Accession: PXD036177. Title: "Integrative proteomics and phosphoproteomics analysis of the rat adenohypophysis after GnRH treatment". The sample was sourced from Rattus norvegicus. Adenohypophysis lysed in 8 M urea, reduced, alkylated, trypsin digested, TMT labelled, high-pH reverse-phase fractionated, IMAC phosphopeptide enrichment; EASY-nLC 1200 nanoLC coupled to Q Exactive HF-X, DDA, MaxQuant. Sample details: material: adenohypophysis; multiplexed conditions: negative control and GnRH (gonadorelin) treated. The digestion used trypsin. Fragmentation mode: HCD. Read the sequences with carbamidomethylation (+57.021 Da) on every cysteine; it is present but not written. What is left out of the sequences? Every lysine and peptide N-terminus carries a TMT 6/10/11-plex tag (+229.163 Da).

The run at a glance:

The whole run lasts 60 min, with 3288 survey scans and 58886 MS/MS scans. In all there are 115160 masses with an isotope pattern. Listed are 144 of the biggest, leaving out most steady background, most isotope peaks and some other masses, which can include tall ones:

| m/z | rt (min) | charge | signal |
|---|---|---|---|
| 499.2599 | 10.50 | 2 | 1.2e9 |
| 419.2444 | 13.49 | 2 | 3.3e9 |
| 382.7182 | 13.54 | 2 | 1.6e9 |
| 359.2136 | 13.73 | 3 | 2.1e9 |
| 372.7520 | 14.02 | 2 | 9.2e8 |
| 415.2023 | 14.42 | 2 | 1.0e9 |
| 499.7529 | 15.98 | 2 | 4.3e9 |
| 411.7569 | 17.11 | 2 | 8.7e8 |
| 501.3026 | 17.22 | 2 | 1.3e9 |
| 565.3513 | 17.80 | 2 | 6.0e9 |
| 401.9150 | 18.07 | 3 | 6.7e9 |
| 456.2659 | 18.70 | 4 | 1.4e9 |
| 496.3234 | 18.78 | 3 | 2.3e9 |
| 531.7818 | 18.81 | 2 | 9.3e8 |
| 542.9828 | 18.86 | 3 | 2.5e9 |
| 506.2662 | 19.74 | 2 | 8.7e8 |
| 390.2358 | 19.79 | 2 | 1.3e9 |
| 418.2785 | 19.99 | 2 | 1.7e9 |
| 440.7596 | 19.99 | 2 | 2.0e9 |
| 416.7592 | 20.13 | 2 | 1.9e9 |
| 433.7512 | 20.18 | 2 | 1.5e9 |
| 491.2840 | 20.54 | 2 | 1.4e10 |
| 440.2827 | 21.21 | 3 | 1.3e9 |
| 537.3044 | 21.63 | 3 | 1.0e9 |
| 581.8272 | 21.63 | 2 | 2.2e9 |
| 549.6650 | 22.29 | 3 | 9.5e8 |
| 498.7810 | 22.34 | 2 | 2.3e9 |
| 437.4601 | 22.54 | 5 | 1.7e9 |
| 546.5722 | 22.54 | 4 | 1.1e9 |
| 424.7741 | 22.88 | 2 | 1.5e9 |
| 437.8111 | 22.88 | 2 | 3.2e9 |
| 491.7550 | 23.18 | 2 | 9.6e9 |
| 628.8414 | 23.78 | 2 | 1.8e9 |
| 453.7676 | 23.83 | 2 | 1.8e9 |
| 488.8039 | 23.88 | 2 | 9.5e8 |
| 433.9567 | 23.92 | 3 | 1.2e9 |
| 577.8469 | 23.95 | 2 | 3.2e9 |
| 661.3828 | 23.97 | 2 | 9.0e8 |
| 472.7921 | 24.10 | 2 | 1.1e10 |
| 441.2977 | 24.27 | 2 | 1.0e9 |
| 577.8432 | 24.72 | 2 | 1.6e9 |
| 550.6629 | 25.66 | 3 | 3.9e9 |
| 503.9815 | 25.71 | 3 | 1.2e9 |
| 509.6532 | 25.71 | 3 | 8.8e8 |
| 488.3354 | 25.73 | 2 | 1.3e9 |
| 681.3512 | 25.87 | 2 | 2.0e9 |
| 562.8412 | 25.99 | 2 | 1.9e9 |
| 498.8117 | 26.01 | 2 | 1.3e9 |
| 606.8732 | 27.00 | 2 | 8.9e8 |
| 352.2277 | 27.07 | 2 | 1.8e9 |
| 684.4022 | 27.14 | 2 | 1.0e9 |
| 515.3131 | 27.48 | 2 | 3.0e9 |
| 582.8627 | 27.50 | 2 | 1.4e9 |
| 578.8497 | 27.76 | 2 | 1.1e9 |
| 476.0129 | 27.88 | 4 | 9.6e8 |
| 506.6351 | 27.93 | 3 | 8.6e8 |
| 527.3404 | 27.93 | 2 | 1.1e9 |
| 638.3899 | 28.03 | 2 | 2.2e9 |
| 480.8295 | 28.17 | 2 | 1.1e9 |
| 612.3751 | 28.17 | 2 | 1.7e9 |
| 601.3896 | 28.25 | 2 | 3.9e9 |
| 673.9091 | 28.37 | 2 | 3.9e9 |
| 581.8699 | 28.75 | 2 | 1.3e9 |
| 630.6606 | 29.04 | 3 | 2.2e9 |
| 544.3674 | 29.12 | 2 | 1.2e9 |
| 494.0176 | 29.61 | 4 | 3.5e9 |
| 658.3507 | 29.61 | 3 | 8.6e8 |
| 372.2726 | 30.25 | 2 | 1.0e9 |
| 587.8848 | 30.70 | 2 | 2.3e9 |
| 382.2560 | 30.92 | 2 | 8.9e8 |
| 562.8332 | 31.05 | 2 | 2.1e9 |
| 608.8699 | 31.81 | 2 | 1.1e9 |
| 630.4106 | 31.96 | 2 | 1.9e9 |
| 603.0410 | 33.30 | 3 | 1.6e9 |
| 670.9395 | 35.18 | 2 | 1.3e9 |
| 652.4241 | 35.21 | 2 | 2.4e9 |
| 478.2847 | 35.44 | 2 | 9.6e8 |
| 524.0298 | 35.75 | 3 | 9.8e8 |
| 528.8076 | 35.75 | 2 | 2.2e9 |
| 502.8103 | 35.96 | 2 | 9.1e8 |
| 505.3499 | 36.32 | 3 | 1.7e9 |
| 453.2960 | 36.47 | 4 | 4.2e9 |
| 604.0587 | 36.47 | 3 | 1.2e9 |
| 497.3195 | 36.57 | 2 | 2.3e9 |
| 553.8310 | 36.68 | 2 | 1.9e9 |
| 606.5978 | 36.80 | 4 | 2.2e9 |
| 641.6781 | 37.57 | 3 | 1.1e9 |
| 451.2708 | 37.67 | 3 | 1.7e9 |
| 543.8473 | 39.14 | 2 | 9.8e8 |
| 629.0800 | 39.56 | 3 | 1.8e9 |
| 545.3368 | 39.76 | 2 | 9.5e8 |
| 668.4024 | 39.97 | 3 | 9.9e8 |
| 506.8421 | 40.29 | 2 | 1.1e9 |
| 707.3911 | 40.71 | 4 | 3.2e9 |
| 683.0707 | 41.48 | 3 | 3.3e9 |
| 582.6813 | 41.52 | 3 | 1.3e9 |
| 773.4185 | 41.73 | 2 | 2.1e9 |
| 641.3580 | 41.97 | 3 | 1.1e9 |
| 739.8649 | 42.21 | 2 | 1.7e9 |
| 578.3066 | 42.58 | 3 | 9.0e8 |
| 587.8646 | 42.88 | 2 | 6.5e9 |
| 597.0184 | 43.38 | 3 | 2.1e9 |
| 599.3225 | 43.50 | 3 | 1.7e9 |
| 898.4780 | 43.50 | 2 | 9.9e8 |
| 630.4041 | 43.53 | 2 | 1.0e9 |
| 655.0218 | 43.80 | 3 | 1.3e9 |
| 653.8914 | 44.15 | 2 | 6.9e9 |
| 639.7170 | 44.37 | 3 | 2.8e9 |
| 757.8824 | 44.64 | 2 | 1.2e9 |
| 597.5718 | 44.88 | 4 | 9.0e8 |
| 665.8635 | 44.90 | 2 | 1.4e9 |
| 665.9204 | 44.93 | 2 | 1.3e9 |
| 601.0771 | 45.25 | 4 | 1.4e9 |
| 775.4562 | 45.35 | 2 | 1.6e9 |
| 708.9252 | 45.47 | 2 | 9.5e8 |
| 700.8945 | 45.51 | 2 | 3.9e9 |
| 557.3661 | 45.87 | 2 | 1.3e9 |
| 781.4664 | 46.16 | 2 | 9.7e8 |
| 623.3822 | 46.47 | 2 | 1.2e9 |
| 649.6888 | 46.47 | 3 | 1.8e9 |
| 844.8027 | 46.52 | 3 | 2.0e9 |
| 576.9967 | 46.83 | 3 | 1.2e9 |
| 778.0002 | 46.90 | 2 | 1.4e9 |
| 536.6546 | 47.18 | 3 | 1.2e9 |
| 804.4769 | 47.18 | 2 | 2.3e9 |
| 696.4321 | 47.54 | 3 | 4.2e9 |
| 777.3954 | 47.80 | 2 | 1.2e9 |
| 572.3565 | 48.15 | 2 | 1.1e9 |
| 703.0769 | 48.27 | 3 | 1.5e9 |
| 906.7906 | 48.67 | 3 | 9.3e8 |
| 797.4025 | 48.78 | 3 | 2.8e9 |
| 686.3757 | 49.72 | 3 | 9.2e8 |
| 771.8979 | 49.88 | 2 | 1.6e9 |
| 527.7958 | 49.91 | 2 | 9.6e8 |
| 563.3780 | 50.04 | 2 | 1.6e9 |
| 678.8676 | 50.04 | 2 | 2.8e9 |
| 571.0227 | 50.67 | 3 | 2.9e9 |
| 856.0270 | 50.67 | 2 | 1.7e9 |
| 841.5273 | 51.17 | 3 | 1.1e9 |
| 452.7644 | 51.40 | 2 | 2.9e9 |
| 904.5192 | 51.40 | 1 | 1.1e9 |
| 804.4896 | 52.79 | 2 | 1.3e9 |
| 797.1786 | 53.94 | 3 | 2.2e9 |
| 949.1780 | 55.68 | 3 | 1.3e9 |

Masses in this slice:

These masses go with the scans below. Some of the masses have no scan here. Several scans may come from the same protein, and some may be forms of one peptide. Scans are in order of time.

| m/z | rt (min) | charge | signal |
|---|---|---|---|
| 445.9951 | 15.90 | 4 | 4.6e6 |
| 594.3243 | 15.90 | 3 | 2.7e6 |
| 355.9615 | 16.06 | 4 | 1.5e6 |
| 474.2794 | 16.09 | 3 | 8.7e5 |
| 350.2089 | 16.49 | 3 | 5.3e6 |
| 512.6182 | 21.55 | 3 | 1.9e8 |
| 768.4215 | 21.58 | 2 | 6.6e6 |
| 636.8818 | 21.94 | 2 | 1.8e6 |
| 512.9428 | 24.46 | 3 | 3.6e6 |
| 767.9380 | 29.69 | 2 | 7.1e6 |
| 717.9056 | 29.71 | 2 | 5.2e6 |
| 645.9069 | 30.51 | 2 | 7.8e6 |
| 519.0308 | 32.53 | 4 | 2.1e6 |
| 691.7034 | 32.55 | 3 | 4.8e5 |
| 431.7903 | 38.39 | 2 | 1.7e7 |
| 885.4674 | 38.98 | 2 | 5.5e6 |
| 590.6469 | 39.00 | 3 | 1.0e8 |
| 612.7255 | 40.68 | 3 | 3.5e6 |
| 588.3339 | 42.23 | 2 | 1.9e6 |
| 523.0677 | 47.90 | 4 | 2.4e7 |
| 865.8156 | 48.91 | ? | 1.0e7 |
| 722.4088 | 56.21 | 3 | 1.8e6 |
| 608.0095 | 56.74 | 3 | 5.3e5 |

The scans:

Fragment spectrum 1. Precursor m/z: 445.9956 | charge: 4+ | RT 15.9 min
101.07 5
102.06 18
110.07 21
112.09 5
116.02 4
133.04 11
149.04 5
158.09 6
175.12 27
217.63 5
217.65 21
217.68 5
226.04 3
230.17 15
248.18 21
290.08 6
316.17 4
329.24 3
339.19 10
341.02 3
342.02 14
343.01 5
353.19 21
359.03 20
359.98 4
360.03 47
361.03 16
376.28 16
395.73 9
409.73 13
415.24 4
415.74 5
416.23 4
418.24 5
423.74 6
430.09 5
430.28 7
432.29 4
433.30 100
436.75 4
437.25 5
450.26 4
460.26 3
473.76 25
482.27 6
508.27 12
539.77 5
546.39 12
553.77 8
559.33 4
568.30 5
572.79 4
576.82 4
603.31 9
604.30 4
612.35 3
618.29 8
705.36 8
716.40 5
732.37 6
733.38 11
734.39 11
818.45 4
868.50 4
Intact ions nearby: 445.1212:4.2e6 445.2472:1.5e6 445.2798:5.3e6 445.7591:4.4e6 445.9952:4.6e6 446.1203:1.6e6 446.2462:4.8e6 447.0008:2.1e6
Assignment: NHSHLQCEIGK [secure]
Protein: PML nuclear body scaffold (Pml, F1M589)
Peak annotations: Q immonium = 101.07, E immonium = 102.06, H immonium = 110.07, C(cam) immonium = 133.04, tag ion = 230.17, b6+++ = 316.17, b4++ = 353.19, y1 = 376.28, b5++ = 409.73, y2 = 433.30, b6++ = 473.76, y6++ = 482.27, y3 = 546.39, b7++ = 553.77, b3 = 568.30, b8++ = 618.29, b4 = 705.36, b5 = 818.45

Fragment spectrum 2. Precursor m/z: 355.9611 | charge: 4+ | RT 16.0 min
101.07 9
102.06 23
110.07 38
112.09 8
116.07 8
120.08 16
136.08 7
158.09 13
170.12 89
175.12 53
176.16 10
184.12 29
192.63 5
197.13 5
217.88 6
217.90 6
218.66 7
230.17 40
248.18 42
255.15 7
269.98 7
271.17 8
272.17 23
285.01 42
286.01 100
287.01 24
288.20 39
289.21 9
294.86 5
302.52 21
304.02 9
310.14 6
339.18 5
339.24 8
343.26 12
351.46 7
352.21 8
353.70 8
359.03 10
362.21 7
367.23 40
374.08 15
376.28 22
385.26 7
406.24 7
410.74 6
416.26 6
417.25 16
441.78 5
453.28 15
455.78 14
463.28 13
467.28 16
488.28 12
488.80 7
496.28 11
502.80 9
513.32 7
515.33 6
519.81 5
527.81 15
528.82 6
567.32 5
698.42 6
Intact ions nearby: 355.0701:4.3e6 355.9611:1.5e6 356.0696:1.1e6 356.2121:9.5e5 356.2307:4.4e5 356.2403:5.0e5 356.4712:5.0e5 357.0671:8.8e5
Assignment: HEARPLAELR [secure]
Protein: PML nuclear body scaffold (Pml, F1M589)
Peak annotations: E immonium = 102.06, H immonium = 110.07, R-NH3 immonium = 112.09, y1-NH3 = 158.09, y1 = 175.12, b1++ = 184.12, tag ion = 230.17, y2 = 288.20, a1 = 339.24, precursor-H2O++++ = 351.46, y9+++ = 352.21, b4-NH3++ = 353.70, b4++ = 362.21, b1 = 367.23, b5++ = 410.74, y3 = 417.25, y8++ = 463.28, b6++ = 467.28, y4 = 488.28, b7++ = 502.80, y9++ = 527.81, y6 = 698.42

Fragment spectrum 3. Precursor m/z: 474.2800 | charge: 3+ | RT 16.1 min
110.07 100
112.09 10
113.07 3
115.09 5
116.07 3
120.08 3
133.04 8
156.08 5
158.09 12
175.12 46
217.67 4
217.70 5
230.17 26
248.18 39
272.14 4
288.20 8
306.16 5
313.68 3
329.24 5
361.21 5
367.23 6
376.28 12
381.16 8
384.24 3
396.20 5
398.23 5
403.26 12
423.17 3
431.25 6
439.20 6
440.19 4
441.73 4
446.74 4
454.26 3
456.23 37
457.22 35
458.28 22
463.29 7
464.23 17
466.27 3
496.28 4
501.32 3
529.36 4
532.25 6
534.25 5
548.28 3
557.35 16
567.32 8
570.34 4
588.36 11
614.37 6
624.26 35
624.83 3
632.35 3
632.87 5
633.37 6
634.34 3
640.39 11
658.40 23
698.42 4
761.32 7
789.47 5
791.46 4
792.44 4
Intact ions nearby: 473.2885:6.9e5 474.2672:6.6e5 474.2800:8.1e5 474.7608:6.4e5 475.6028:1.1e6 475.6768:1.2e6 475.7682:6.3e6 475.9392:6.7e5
Same neutral mass as scan 2, in a different charge state and at about the same time. The peaks in common include that scan's b1, y1, y2, y6 and y8++.
Assignment: HEARPLAELR [probable]
Protein: PML nuclear body scaffold (Pml, F1M589)
Peak annotations: H immonium = 110.07, R-NH3 immonium = 112.09, y1-NH3 = 158.09, y1 = 175.12, tag ion = 230.17, y2 = 288.20, b1 = 367.23, b6-H2O++ = 458.28, y8++ = 463.29, b2 = 496.28, b3 = 567.32, y6 = 698.42

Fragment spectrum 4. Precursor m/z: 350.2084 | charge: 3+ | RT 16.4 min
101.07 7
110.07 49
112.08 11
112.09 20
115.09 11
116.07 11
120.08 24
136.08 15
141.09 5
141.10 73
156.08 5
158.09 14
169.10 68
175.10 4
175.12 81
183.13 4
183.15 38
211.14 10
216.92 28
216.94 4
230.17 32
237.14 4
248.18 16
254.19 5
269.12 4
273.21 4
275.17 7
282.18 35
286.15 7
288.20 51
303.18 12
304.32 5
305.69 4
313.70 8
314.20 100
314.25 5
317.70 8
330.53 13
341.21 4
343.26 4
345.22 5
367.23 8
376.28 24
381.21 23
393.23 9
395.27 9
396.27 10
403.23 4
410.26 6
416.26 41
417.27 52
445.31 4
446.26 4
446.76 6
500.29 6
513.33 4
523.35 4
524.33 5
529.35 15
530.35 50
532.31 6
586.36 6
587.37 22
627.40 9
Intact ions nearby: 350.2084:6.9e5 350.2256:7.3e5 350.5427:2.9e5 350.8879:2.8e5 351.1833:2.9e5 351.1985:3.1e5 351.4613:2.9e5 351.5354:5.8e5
Assignment: unassigned

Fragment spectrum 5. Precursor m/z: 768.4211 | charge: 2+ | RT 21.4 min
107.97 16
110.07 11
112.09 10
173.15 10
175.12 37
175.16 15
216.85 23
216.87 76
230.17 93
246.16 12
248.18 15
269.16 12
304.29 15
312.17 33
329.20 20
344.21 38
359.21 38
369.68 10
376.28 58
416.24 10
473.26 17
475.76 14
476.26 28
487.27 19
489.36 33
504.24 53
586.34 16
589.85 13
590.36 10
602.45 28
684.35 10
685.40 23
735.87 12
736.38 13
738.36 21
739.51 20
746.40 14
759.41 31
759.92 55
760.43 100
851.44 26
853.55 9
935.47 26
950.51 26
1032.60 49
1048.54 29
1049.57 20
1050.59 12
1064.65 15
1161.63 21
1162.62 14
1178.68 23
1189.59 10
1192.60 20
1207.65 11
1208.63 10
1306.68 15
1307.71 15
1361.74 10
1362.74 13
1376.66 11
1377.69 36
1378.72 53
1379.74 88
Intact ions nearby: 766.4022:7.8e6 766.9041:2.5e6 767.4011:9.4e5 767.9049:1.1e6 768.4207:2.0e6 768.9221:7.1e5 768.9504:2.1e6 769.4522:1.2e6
Assignment: NCPHIVVGTPGR [secure]
Protein: Spliceosome RNA helicase Ddx39b (Ddx39b, Q63413)
Peak annotations: H immonium = 110.07, R-NH3 immonium = 112.09, y1 = 175.12, tag ion = 230.17, y3-NH3 = 312.17, y3 = 329.20, b1 = 344.21, b6++ = 475.76, a2 = 476.26, y5 = 487.27, b2 = 504.24, y6 = 586.34, y7 = 685.40, b4 = 738.36, precursor-H2O++ = 759.41, precursor-NH3++ = 759.92, b5 = 851.44, b6 = 950.51, y10 = 1032.60, b7 = 1049.57, b9 = 1207.65, b11 = 1361.74, b11 iso1 = 1362.74
Another precursor seems to contribute: EGGPNNHLLK, charge 2, m/z 768.95; its peaks: y1 = 376.28, b2 = 416.24, b3 = 473.26, y3 = 602.45, b5 = 684.35, y4 = 739.51, y5 = 853.55, b8 = 1048.54, b9 = 1161.63, y9 = 1178.68

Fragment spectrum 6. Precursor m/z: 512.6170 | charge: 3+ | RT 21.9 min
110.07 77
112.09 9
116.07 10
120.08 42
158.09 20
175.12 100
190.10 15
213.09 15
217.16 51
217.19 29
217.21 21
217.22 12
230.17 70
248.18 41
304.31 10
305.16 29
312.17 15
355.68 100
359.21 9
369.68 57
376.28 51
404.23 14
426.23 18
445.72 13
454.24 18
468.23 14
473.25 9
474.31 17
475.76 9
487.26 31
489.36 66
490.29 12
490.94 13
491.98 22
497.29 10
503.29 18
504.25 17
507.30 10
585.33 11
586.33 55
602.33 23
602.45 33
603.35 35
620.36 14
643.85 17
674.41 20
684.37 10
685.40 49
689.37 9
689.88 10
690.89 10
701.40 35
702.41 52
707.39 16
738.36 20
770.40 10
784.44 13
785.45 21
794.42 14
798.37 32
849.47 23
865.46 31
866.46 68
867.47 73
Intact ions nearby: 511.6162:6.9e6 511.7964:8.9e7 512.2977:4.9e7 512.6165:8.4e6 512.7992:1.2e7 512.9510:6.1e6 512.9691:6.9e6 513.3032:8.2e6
Same neutral mass as scan 5, in a different charge state and at about the same time. Shared peaks include scan 5's b2, b4, b6++, y1, y5, y6 and y7.
Assignment: NCPHIVVGTPGR [secure]
Protein: Spliceosome RNA helicase Ddx39b (Ddx39b, Q63413)
Peak annotations: H immonium = 110.07, R-NH3 immonium = 112.09, y1-NH3 = 158.09, y1 = 175.12, tag ion = 230.17, y3-NH3 = 312.17, b4++ = 369.68, b5++ = 426.23, b6++ = 475.76, y5 = 487.26, b2 = 504.25, y6 = 586.33, b10-H2O++ = 643.85, y7 = 685.40, b4 = 738.36

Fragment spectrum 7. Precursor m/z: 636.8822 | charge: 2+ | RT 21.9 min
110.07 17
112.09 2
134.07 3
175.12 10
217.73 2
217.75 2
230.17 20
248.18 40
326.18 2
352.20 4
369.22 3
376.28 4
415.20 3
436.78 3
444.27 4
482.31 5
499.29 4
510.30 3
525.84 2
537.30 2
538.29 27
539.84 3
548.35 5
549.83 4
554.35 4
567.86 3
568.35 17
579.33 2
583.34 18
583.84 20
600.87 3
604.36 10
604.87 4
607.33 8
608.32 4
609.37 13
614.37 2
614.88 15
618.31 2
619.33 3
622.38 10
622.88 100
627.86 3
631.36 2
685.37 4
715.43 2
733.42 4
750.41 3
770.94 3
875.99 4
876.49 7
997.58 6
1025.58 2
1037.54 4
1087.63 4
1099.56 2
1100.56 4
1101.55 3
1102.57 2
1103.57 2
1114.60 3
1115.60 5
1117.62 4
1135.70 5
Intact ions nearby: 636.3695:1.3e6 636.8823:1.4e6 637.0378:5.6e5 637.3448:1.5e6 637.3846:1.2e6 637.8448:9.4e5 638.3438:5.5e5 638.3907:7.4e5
Assignment: unassigned

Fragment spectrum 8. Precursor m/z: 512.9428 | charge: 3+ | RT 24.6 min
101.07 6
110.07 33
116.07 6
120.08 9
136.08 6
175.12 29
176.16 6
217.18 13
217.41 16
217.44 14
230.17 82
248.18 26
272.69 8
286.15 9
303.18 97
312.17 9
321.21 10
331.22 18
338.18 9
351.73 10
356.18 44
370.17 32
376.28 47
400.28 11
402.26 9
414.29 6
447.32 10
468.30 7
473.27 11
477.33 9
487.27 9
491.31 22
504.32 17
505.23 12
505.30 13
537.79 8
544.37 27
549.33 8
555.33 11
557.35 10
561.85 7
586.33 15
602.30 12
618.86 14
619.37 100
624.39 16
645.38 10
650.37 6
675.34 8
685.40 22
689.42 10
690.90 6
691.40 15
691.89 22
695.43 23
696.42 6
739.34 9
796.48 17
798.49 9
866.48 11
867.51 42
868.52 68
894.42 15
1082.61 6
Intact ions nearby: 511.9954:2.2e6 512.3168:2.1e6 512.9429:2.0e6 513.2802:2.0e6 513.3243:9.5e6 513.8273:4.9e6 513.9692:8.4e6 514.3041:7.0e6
Compared with scan 6, this peptide measures about 0.98 Da heavier. Recurring here: scan 6's y1, y5, y6 and y7. Moved by the same mass, divided by the ion's charge: that scan's b2 to 505.23, b4 to 739.34, b4++ to 370.17.
Assignment: N[Deamidated]CPHIVVGTPGR [uncertain]
Protein: Spliceosome RNA helicase Ddx39b (Ddx39b, Q63413), if the peptide is right
Peak annotations: H immonium = 110.07, y1 = 175.12, tag ion = 230.17, y3-NH3 = 312.17, b4++ = 370.17, y5 = 487.27, b2 = 505.23, y6 = 586.33, y7 = 685.40, b4 = 739.34, y8 = 798.49

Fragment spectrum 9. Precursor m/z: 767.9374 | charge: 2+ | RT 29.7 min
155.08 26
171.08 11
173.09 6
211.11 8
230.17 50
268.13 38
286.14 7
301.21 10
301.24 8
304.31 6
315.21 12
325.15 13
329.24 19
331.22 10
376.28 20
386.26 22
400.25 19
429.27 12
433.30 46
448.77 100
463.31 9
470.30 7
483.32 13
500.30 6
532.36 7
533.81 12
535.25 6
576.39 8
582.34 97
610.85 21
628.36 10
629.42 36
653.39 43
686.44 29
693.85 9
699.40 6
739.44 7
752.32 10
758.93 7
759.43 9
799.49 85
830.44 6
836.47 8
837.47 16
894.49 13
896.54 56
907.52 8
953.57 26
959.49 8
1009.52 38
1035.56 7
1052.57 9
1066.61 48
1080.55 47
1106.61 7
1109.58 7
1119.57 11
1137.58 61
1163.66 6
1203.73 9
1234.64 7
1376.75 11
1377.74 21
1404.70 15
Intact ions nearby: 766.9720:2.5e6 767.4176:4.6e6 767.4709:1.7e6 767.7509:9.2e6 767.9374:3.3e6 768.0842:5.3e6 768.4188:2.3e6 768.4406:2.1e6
Assignment: AQAQAMELSK [probable]
Protein: PML nuclear body scaffold (Pml, F1M589)
Peak annotations: tag ion = 230.17, b1 = 301.21, y1 = 376.28, b2 = 429.27, y2 = 463.31, b3 = 500.30, y3 = 576.39, b4 = 628.36, b5 = 699.40, precursor-H2O++ = 758.93, precursor-NH3++ = 759.43, b6 = 830.44, y5 = 836.47, y6 = 907.52, b7 = 959.49, y7 = 1035.56, y8 = 1106.61

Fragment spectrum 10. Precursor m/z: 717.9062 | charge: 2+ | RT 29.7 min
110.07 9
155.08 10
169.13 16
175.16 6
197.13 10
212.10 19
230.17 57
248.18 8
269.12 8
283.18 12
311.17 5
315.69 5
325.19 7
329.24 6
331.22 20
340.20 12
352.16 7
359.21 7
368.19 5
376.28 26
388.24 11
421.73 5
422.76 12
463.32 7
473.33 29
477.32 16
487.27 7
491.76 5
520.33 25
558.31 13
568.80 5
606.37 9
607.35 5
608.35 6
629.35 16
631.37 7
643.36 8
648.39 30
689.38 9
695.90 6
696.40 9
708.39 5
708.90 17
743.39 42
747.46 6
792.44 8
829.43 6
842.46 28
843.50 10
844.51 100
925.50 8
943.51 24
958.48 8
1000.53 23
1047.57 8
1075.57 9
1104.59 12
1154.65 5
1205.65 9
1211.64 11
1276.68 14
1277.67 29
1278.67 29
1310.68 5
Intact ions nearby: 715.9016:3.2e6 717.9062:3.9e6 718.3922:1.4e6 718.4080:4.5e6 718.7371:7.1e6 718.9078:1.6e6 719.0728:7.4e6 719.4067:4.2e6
Assignment: TGPSAWETK [secure]
Protein: Protein-L-isoaspartate (D-aspartate) O-methyltransferase domain containing 2 (Predicted), isoform CRA_b (Pcmtd2, A6KLV7)
Peak annotations: tag ion = 230.17, b1 = 331.22, y1 = 376.28, b2 = 388.24, y2 = 477.32, y3 = 606.37, b5 = 643.36, precursor-H2O++ = 708.90, y4 = 792.44, b6 = 829.43, b7 = 958.48, y7 = 1047.57, y8 = 1104.59

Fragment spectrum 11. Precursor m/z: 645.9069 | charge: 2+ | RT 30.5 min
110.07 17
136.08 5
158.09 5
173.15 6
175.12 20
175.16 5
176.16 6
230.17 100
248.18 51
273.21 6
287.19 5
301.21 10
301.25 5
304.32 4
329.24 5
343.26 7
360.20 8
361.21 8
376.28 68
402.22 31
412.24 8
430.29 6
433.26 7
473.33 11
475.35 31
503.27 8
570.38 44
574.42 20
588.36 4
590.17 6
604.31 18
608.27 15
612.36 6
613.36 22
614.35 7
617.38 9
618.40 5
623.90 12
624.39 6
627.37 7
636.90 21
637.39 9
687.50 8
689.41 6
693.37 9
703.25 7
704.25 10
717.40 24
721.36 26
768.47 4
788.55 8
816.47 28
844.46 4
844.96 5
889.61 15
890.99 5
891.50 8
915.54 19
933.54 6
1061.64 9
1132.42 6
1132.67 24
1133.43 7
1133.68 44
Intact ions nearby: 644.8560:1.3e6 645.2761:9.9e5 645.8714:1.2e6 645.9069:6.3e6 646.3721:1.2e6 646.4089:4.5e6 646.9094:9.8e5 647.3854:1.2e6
Assignment: GDTTIVVK [secure]
Protein: LOC687105 protein (Arhgef16, B2GUW2)
Peak annotations: tag ion = 230.17, b1 = 287.19, y1 = 376.28, b2 = 402.22, y2 = 475.35, b3 = 503.27, y3 = 574.42, b4 = 604.31, precursor-H2O++ = 636.90, precursor-NH3++ = 637.39, y4 = 687.50, a5 = 689.41, b5 = 717.40, y5 = 788.55, b6 = 816.47, b7 = 915.54

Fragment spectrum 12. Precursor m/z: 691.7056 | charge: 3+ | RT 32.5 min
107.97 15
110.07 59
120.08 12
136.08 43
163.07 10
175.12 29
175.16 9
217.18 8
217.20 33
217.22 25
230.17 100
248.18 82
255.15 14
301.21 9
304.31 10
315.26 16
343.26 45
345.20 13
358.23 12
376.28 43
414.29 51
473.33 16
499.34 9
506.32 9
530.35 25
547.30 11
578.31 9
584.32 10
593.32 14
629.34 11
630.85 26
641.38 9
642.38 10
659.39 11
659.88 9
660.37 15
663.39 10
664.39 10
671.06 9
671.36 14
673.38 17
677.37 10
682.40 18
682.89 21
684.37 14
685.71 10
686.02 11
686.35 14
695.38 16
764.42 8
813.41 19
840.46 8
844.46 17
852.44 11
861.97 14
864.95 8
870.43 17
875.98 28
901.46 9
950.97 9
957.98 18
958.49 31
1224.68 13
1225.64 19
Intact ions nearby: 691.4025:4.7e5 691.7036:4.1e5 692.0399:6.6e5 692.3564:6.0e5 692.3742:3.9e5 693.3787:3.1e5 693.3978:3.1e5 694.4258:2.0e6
Assignment: DKWGLSDEHFQPR [secure]
Protein: Cartilage associated protein (Crtap, A0A096MK61)
Peak annotations: H immonium = 110.07, F immonium = 120.08, y1 = 175.12, tag ion = 230.17, y2-NH3 = 255.15, b1 = 345.20, y4 = 547.30, b7++ = 630.85, y5 = 684.37, precursor-H2O+++ = 685.71, precursor-NH3+++ = 686.02, b8++ = 695.38, y6 = 813.41, y12++ = 864.95, b11++ = 901.46

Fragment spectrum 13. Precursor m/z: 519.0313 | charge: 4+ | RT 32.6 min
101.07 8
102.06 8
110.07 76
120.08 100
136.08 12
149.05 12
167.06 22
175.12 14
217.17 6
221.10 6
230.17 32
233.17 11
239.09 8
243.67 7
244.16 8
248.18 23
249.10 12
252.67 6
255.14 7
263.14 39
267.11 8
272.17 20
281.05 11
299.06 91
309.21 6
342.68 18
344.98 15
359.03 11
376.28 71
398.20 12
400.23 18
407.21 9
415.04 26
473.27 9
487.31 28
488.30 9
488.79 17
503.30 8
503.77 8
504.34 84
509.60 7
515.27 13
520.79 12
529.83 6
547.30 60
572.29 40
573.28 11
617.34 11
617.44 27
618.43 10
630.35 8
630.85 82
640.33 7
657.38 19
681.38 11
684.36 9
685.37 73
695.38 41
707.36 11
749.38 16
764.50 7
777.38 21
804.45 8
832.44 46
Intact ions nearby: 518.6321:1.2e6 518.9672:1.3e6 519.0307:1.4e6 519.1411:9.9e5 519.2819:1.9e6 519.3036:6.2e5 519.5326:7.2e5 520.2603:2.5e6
Same neutral mass as scan 12, at another charge and at about the same time. The peaks in common include scan 12's b7++, b8++, y1, y4 and y5.
Assignment: DKWGLSDEHFQPR [secure]
Protein: Cartilage associated protein (Crtap, A0A096MK61)
Peak annotations: Q immonium = 101.07, E immonium = 102.06, H immonium = 110.07, F immonium = 120.08, y1 = 175.12, tag ion = 230.17, y2-NH3 = 255.14, y2 = 272.17, y5++ = 342.68, y6-H2O++ = 398.20, y3 = 400.23, y6++ = 407.21, b9+++ = 509.60, y4 = 547.30, b7++ = 630.85, y5 = 684.36, b8++ = 695.38

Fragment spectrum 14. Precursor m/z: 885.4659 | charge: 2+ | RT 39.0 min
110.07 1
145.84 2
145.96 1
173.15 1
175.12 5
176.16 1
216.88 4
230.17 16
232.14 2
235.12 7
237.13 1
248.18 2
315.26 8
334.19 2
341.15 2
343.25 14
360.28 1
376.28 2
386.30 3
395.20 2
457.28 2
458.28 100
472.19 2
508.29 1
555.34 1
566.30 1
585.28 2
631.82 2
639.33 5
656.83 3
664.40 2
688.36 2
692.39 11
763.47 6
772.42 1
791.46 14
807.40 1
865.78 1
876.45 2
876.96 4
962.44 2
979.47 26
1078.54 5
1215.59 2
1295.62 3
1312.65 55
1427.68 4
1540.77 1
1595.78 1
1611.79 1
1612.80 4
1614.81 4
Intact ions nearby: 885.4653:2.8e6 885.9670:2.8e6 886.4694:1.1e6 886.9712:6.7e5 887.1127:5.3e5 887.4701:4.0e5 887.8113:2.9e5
Assignment: IDPHVPNEMLYGR [secure]
Protein: Glutathione S-transferase LANCL1 (Lancl1, Q9QX69)
Peak annotations: H immonium = 110.07, y1 = 175.12, tag ion = 230.17, y2 = 232.14, internal PH = 235.12, internal HV = 237.13, a1 = 315.26, internal PHV = 334.19, internal PNE = 341.15, b1 = 343.25, y3 = 395.20, b2 = 458.28, internal PNEM = 472.19, y4 = 508.29, b3 = 555.34, b8++ = 566.30, b9++ = 631.82, y5 = 639.33, y11++ = 656.83, a4 = 664.40, b10++ = 688.36, b4 = 692.39, a5 = 763.47, b5 = 791.46, precursor-NH3++ = 876.96, y8-NH3 = 962.44, y8 = 979.47, y9 = 1078.54, y10 = 1215.59, y11-NH3 = 1295.62, y11 = 1312.65, y12 = 1427.68

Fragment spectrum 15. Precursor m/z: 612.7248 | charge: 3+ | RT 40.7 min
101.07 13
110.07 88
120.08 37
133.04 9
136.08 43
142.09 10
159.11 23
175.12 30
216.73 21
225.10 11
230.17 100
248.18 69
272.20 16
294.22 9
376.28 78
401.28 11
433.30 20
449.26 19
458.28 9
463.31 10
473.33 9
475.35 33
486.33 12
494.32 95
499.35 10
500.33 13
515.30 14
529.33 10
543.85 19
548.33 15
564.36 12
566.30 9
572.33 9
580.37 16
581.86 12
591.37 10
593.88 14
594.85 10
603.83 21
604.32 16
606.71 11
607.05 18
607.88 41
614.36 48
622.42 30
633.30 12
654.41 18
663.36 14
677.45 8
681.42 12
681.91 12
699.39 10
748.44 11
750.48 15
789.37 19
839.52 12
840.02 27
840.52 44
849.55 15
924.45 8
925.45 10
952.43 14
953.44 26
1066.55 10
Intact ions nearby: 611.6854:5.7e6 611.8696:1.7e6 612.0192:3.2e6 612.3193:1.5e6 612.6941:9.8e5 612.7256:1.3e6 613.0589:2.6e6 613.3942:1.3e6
Assignment: KLTADVQFVK [secure]
Protein: N-acylethanolamine-hydrolyzing acid amidase (Naaa, Q5KTC7)
Peak annotations: Q immonium = 101.07, F immonium = 120.08, tag ion = 230.17, b1++ = 294.22, y1 = 376.28, b3++ = 401.28, y2 = 475.35, b5++ = 494.32, b6++ = 543.85, precursor-NH3+++ = 607.05, b7++ = 607.88, y3 = 622.42, b8++ = 681.42, y4 = 750.48, y5 = 849.55

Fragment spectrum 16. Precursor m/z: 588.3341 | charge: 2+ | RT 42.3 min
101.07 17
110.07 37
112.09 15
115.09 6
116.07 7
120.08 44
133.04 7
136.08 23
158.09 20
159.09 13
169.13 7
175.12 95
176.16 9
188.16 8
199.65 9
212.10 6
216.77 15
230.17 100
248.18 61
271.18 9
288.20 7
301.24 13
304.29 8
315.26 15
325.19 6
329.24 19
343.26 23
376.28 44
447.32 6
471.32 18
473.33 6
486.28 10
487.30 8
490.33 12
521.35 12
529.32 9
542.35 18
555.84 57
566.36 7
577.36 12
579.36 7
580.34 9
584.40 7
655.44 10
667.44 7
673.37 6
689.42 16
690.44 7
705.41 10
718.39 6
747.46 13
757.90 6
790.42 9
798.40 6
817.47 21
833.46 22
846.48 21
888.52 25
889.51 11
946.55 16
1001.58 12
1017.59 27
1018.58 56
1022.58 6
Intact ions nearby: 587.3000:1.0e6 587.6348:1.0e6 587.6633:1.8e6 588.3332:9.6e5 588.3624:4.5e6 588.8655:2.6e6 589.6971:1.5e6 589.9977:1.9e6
Assignment: GALLAWCR [probable]
Protein: MICAL-like protein 1 (Micall1, D3ZQL6)
Peak annotations: R-NH3 immonium = 112.09, C(cam) immonium = 133.04, y1-NH3 = 158.09, W immonium = 159.09, y1 = 175.12, tag ion = 230.17, b3 = 471.32, b4 = 584.40, b5 = 655.44
Another precursor seems to contribute: LQAFQALR, charge 2, m/z 588.36; its peaks: y2 = 288.20, y4 = 487.30, y6 = 705.41, b5 = 817.47, y7 = 833.46

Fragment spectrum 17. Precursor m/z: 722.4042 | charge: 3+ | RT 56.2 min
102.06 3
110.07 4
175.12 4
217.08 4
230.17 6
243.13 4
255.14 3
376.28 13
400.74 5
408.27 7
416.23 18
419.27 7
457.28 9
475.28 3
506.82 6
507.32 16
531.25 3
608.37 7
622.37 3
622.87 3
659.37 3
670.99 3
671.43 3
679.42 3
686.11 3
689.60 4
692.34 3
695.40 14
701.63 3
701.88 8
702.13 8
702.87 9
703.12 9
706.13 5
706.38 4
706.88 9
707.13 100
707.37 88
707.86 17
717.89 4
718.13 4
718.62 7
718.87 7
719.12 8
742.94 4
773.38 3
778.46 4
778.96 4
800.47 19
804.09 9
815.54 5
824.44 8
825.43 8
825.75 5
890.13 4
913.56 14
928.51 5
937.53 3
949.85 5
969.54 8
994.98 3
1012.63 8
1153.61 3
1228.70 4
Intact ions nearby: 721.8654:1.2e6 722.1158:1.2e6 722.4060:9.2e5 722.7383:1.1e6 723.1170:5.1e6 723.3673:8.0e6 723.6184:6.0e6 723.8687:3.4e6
Assignment: LLSQELVSELESTMK [probable]
Protein: GRIP and coiled-coil domain-containing protein 2 (Gcc2, D3ZZL9)
Peak annotations: E immonium = 102.06, tag ion = 230.17, y1 = 376.28, y2 = 507.32, y3 = 608.37, b4 = 671.43, y4 = 695.40, b5 = 800.47, y5 = 824.44, b6 = 913.56, y6 = 937.53, b7 = 1012.63, y8 = 1153.61, b9 = 1228.70

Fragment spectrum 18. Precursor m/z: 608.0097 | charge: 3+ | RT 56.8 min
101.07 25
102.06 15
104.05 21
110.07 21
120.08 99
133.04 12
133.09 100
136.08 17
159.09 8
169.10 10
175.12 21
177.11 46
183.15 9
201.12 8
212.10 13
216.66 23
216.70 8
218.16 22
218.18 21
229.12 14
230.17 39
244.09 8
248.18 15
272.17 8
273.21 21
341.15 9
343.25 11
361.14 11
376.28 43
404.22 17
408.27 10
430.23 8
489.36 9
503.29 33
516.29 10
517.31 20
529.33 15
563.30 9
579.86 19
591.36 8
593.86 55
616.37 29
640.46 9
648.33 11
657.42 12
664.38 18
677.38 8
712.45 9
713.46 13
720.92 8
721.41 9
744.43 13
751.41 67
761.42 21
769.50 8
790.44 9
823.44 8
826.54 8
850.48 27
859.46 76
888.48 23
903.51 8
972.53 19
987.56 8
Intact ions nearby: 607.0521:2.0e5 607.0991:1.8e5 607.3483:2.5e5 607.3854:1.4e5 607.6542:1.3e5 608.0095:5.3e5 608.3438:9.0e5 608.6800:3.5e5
Assignment: LCLQDLVSFITQR [secure]
Protein: PML nuclear body scaffold (Pml, F1M589)
Peak annotations: Q immonium = 101.07, F immonium = 120.08, C(cam) immonium = 133.04, y1 = 175.12, tag ion = 230.17, b1 = 343.25, y3 = 404.22, b2 = 503.29, y4 = 517.31, b3 = 616.37, y5 = 664.38, b4 = 744.43, y6 = 751.41, y7 = 850.48, b5 = 859.46, b6 = 972.53

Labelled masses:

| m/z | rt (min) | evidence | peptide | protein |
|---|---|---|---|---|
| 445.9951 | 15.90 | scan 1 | NHSHLQCEIGK | Pml |
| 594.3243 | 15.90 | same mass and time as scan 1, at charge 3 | NHSHLQCEIGK | Pml |
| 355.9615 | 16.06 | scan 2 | HEARPLAELR | Pml |
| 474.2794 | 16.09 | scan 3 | HEARPLAELR | Pml |
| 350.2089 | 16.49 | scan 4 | not assigned | - |
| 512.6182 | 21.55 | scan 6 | NCPHIVVGTPGR | Ddx39b |
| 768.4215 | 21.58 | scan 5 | NCPHIVVGTPGR | Ddx39b |
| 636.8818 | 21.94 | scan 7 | not assigned | - |
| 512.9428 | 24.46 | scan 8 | N[Deamidated]CPHIVVGTPGR (uncertain) | Ddx39b, if the peptide is right |
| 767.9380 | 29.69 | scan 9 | AQAQAMELSK | Pml |
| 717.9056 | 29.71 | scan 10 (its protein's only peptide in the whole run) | TGPSAWETK | Pcmtd2 (rests on one peptide) |
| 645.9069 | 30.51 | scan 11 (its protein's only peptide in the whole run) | GDTTIVVK | Arhgef16 (rests on one peptide) |
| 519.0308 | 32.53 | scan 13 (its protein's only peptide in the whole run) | DKWGLSDEHFQPR | Crtap (rests on one peptide) |
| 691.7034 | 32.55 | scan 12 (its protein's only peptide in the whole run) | DKWGLSDEHFQPR | Crtap (rests on one peptide) |
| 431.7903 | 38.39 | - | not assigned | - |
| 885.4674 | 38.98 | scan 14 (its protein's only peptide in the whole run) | IDPHVPNEMLYGR | Lancl1 (rests on one peptide) |
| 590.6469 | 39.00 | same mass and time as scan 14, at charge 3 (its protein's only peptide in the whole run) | IDPHVPNEMLYGR | Lancl1 (rests on one peptide) |
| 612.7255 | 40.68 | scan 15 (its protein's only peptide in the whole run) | KLTADVQFVK | Naaa (rests on one peptide) |
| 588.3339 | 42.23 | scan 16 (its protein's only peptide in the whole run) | GALLAWCR | Micall1 (rests on one peptide) |
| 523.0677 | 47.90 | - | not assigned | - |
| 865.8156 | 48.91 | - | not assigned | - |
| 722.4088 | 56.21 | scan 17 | LLSQELVSELESTMK | Gcc2 |
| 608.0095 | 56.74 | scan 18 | LCLQDLVSFITQR | Pml |

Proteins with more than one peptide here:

- Scans 1, 2, 3, 9 and 18: 4 peptides of PML nuclear body scaffold (Pml, F1M589). These scans cover residues 183-192, 242-252, 402-414 and 481-490 of its 934 residues.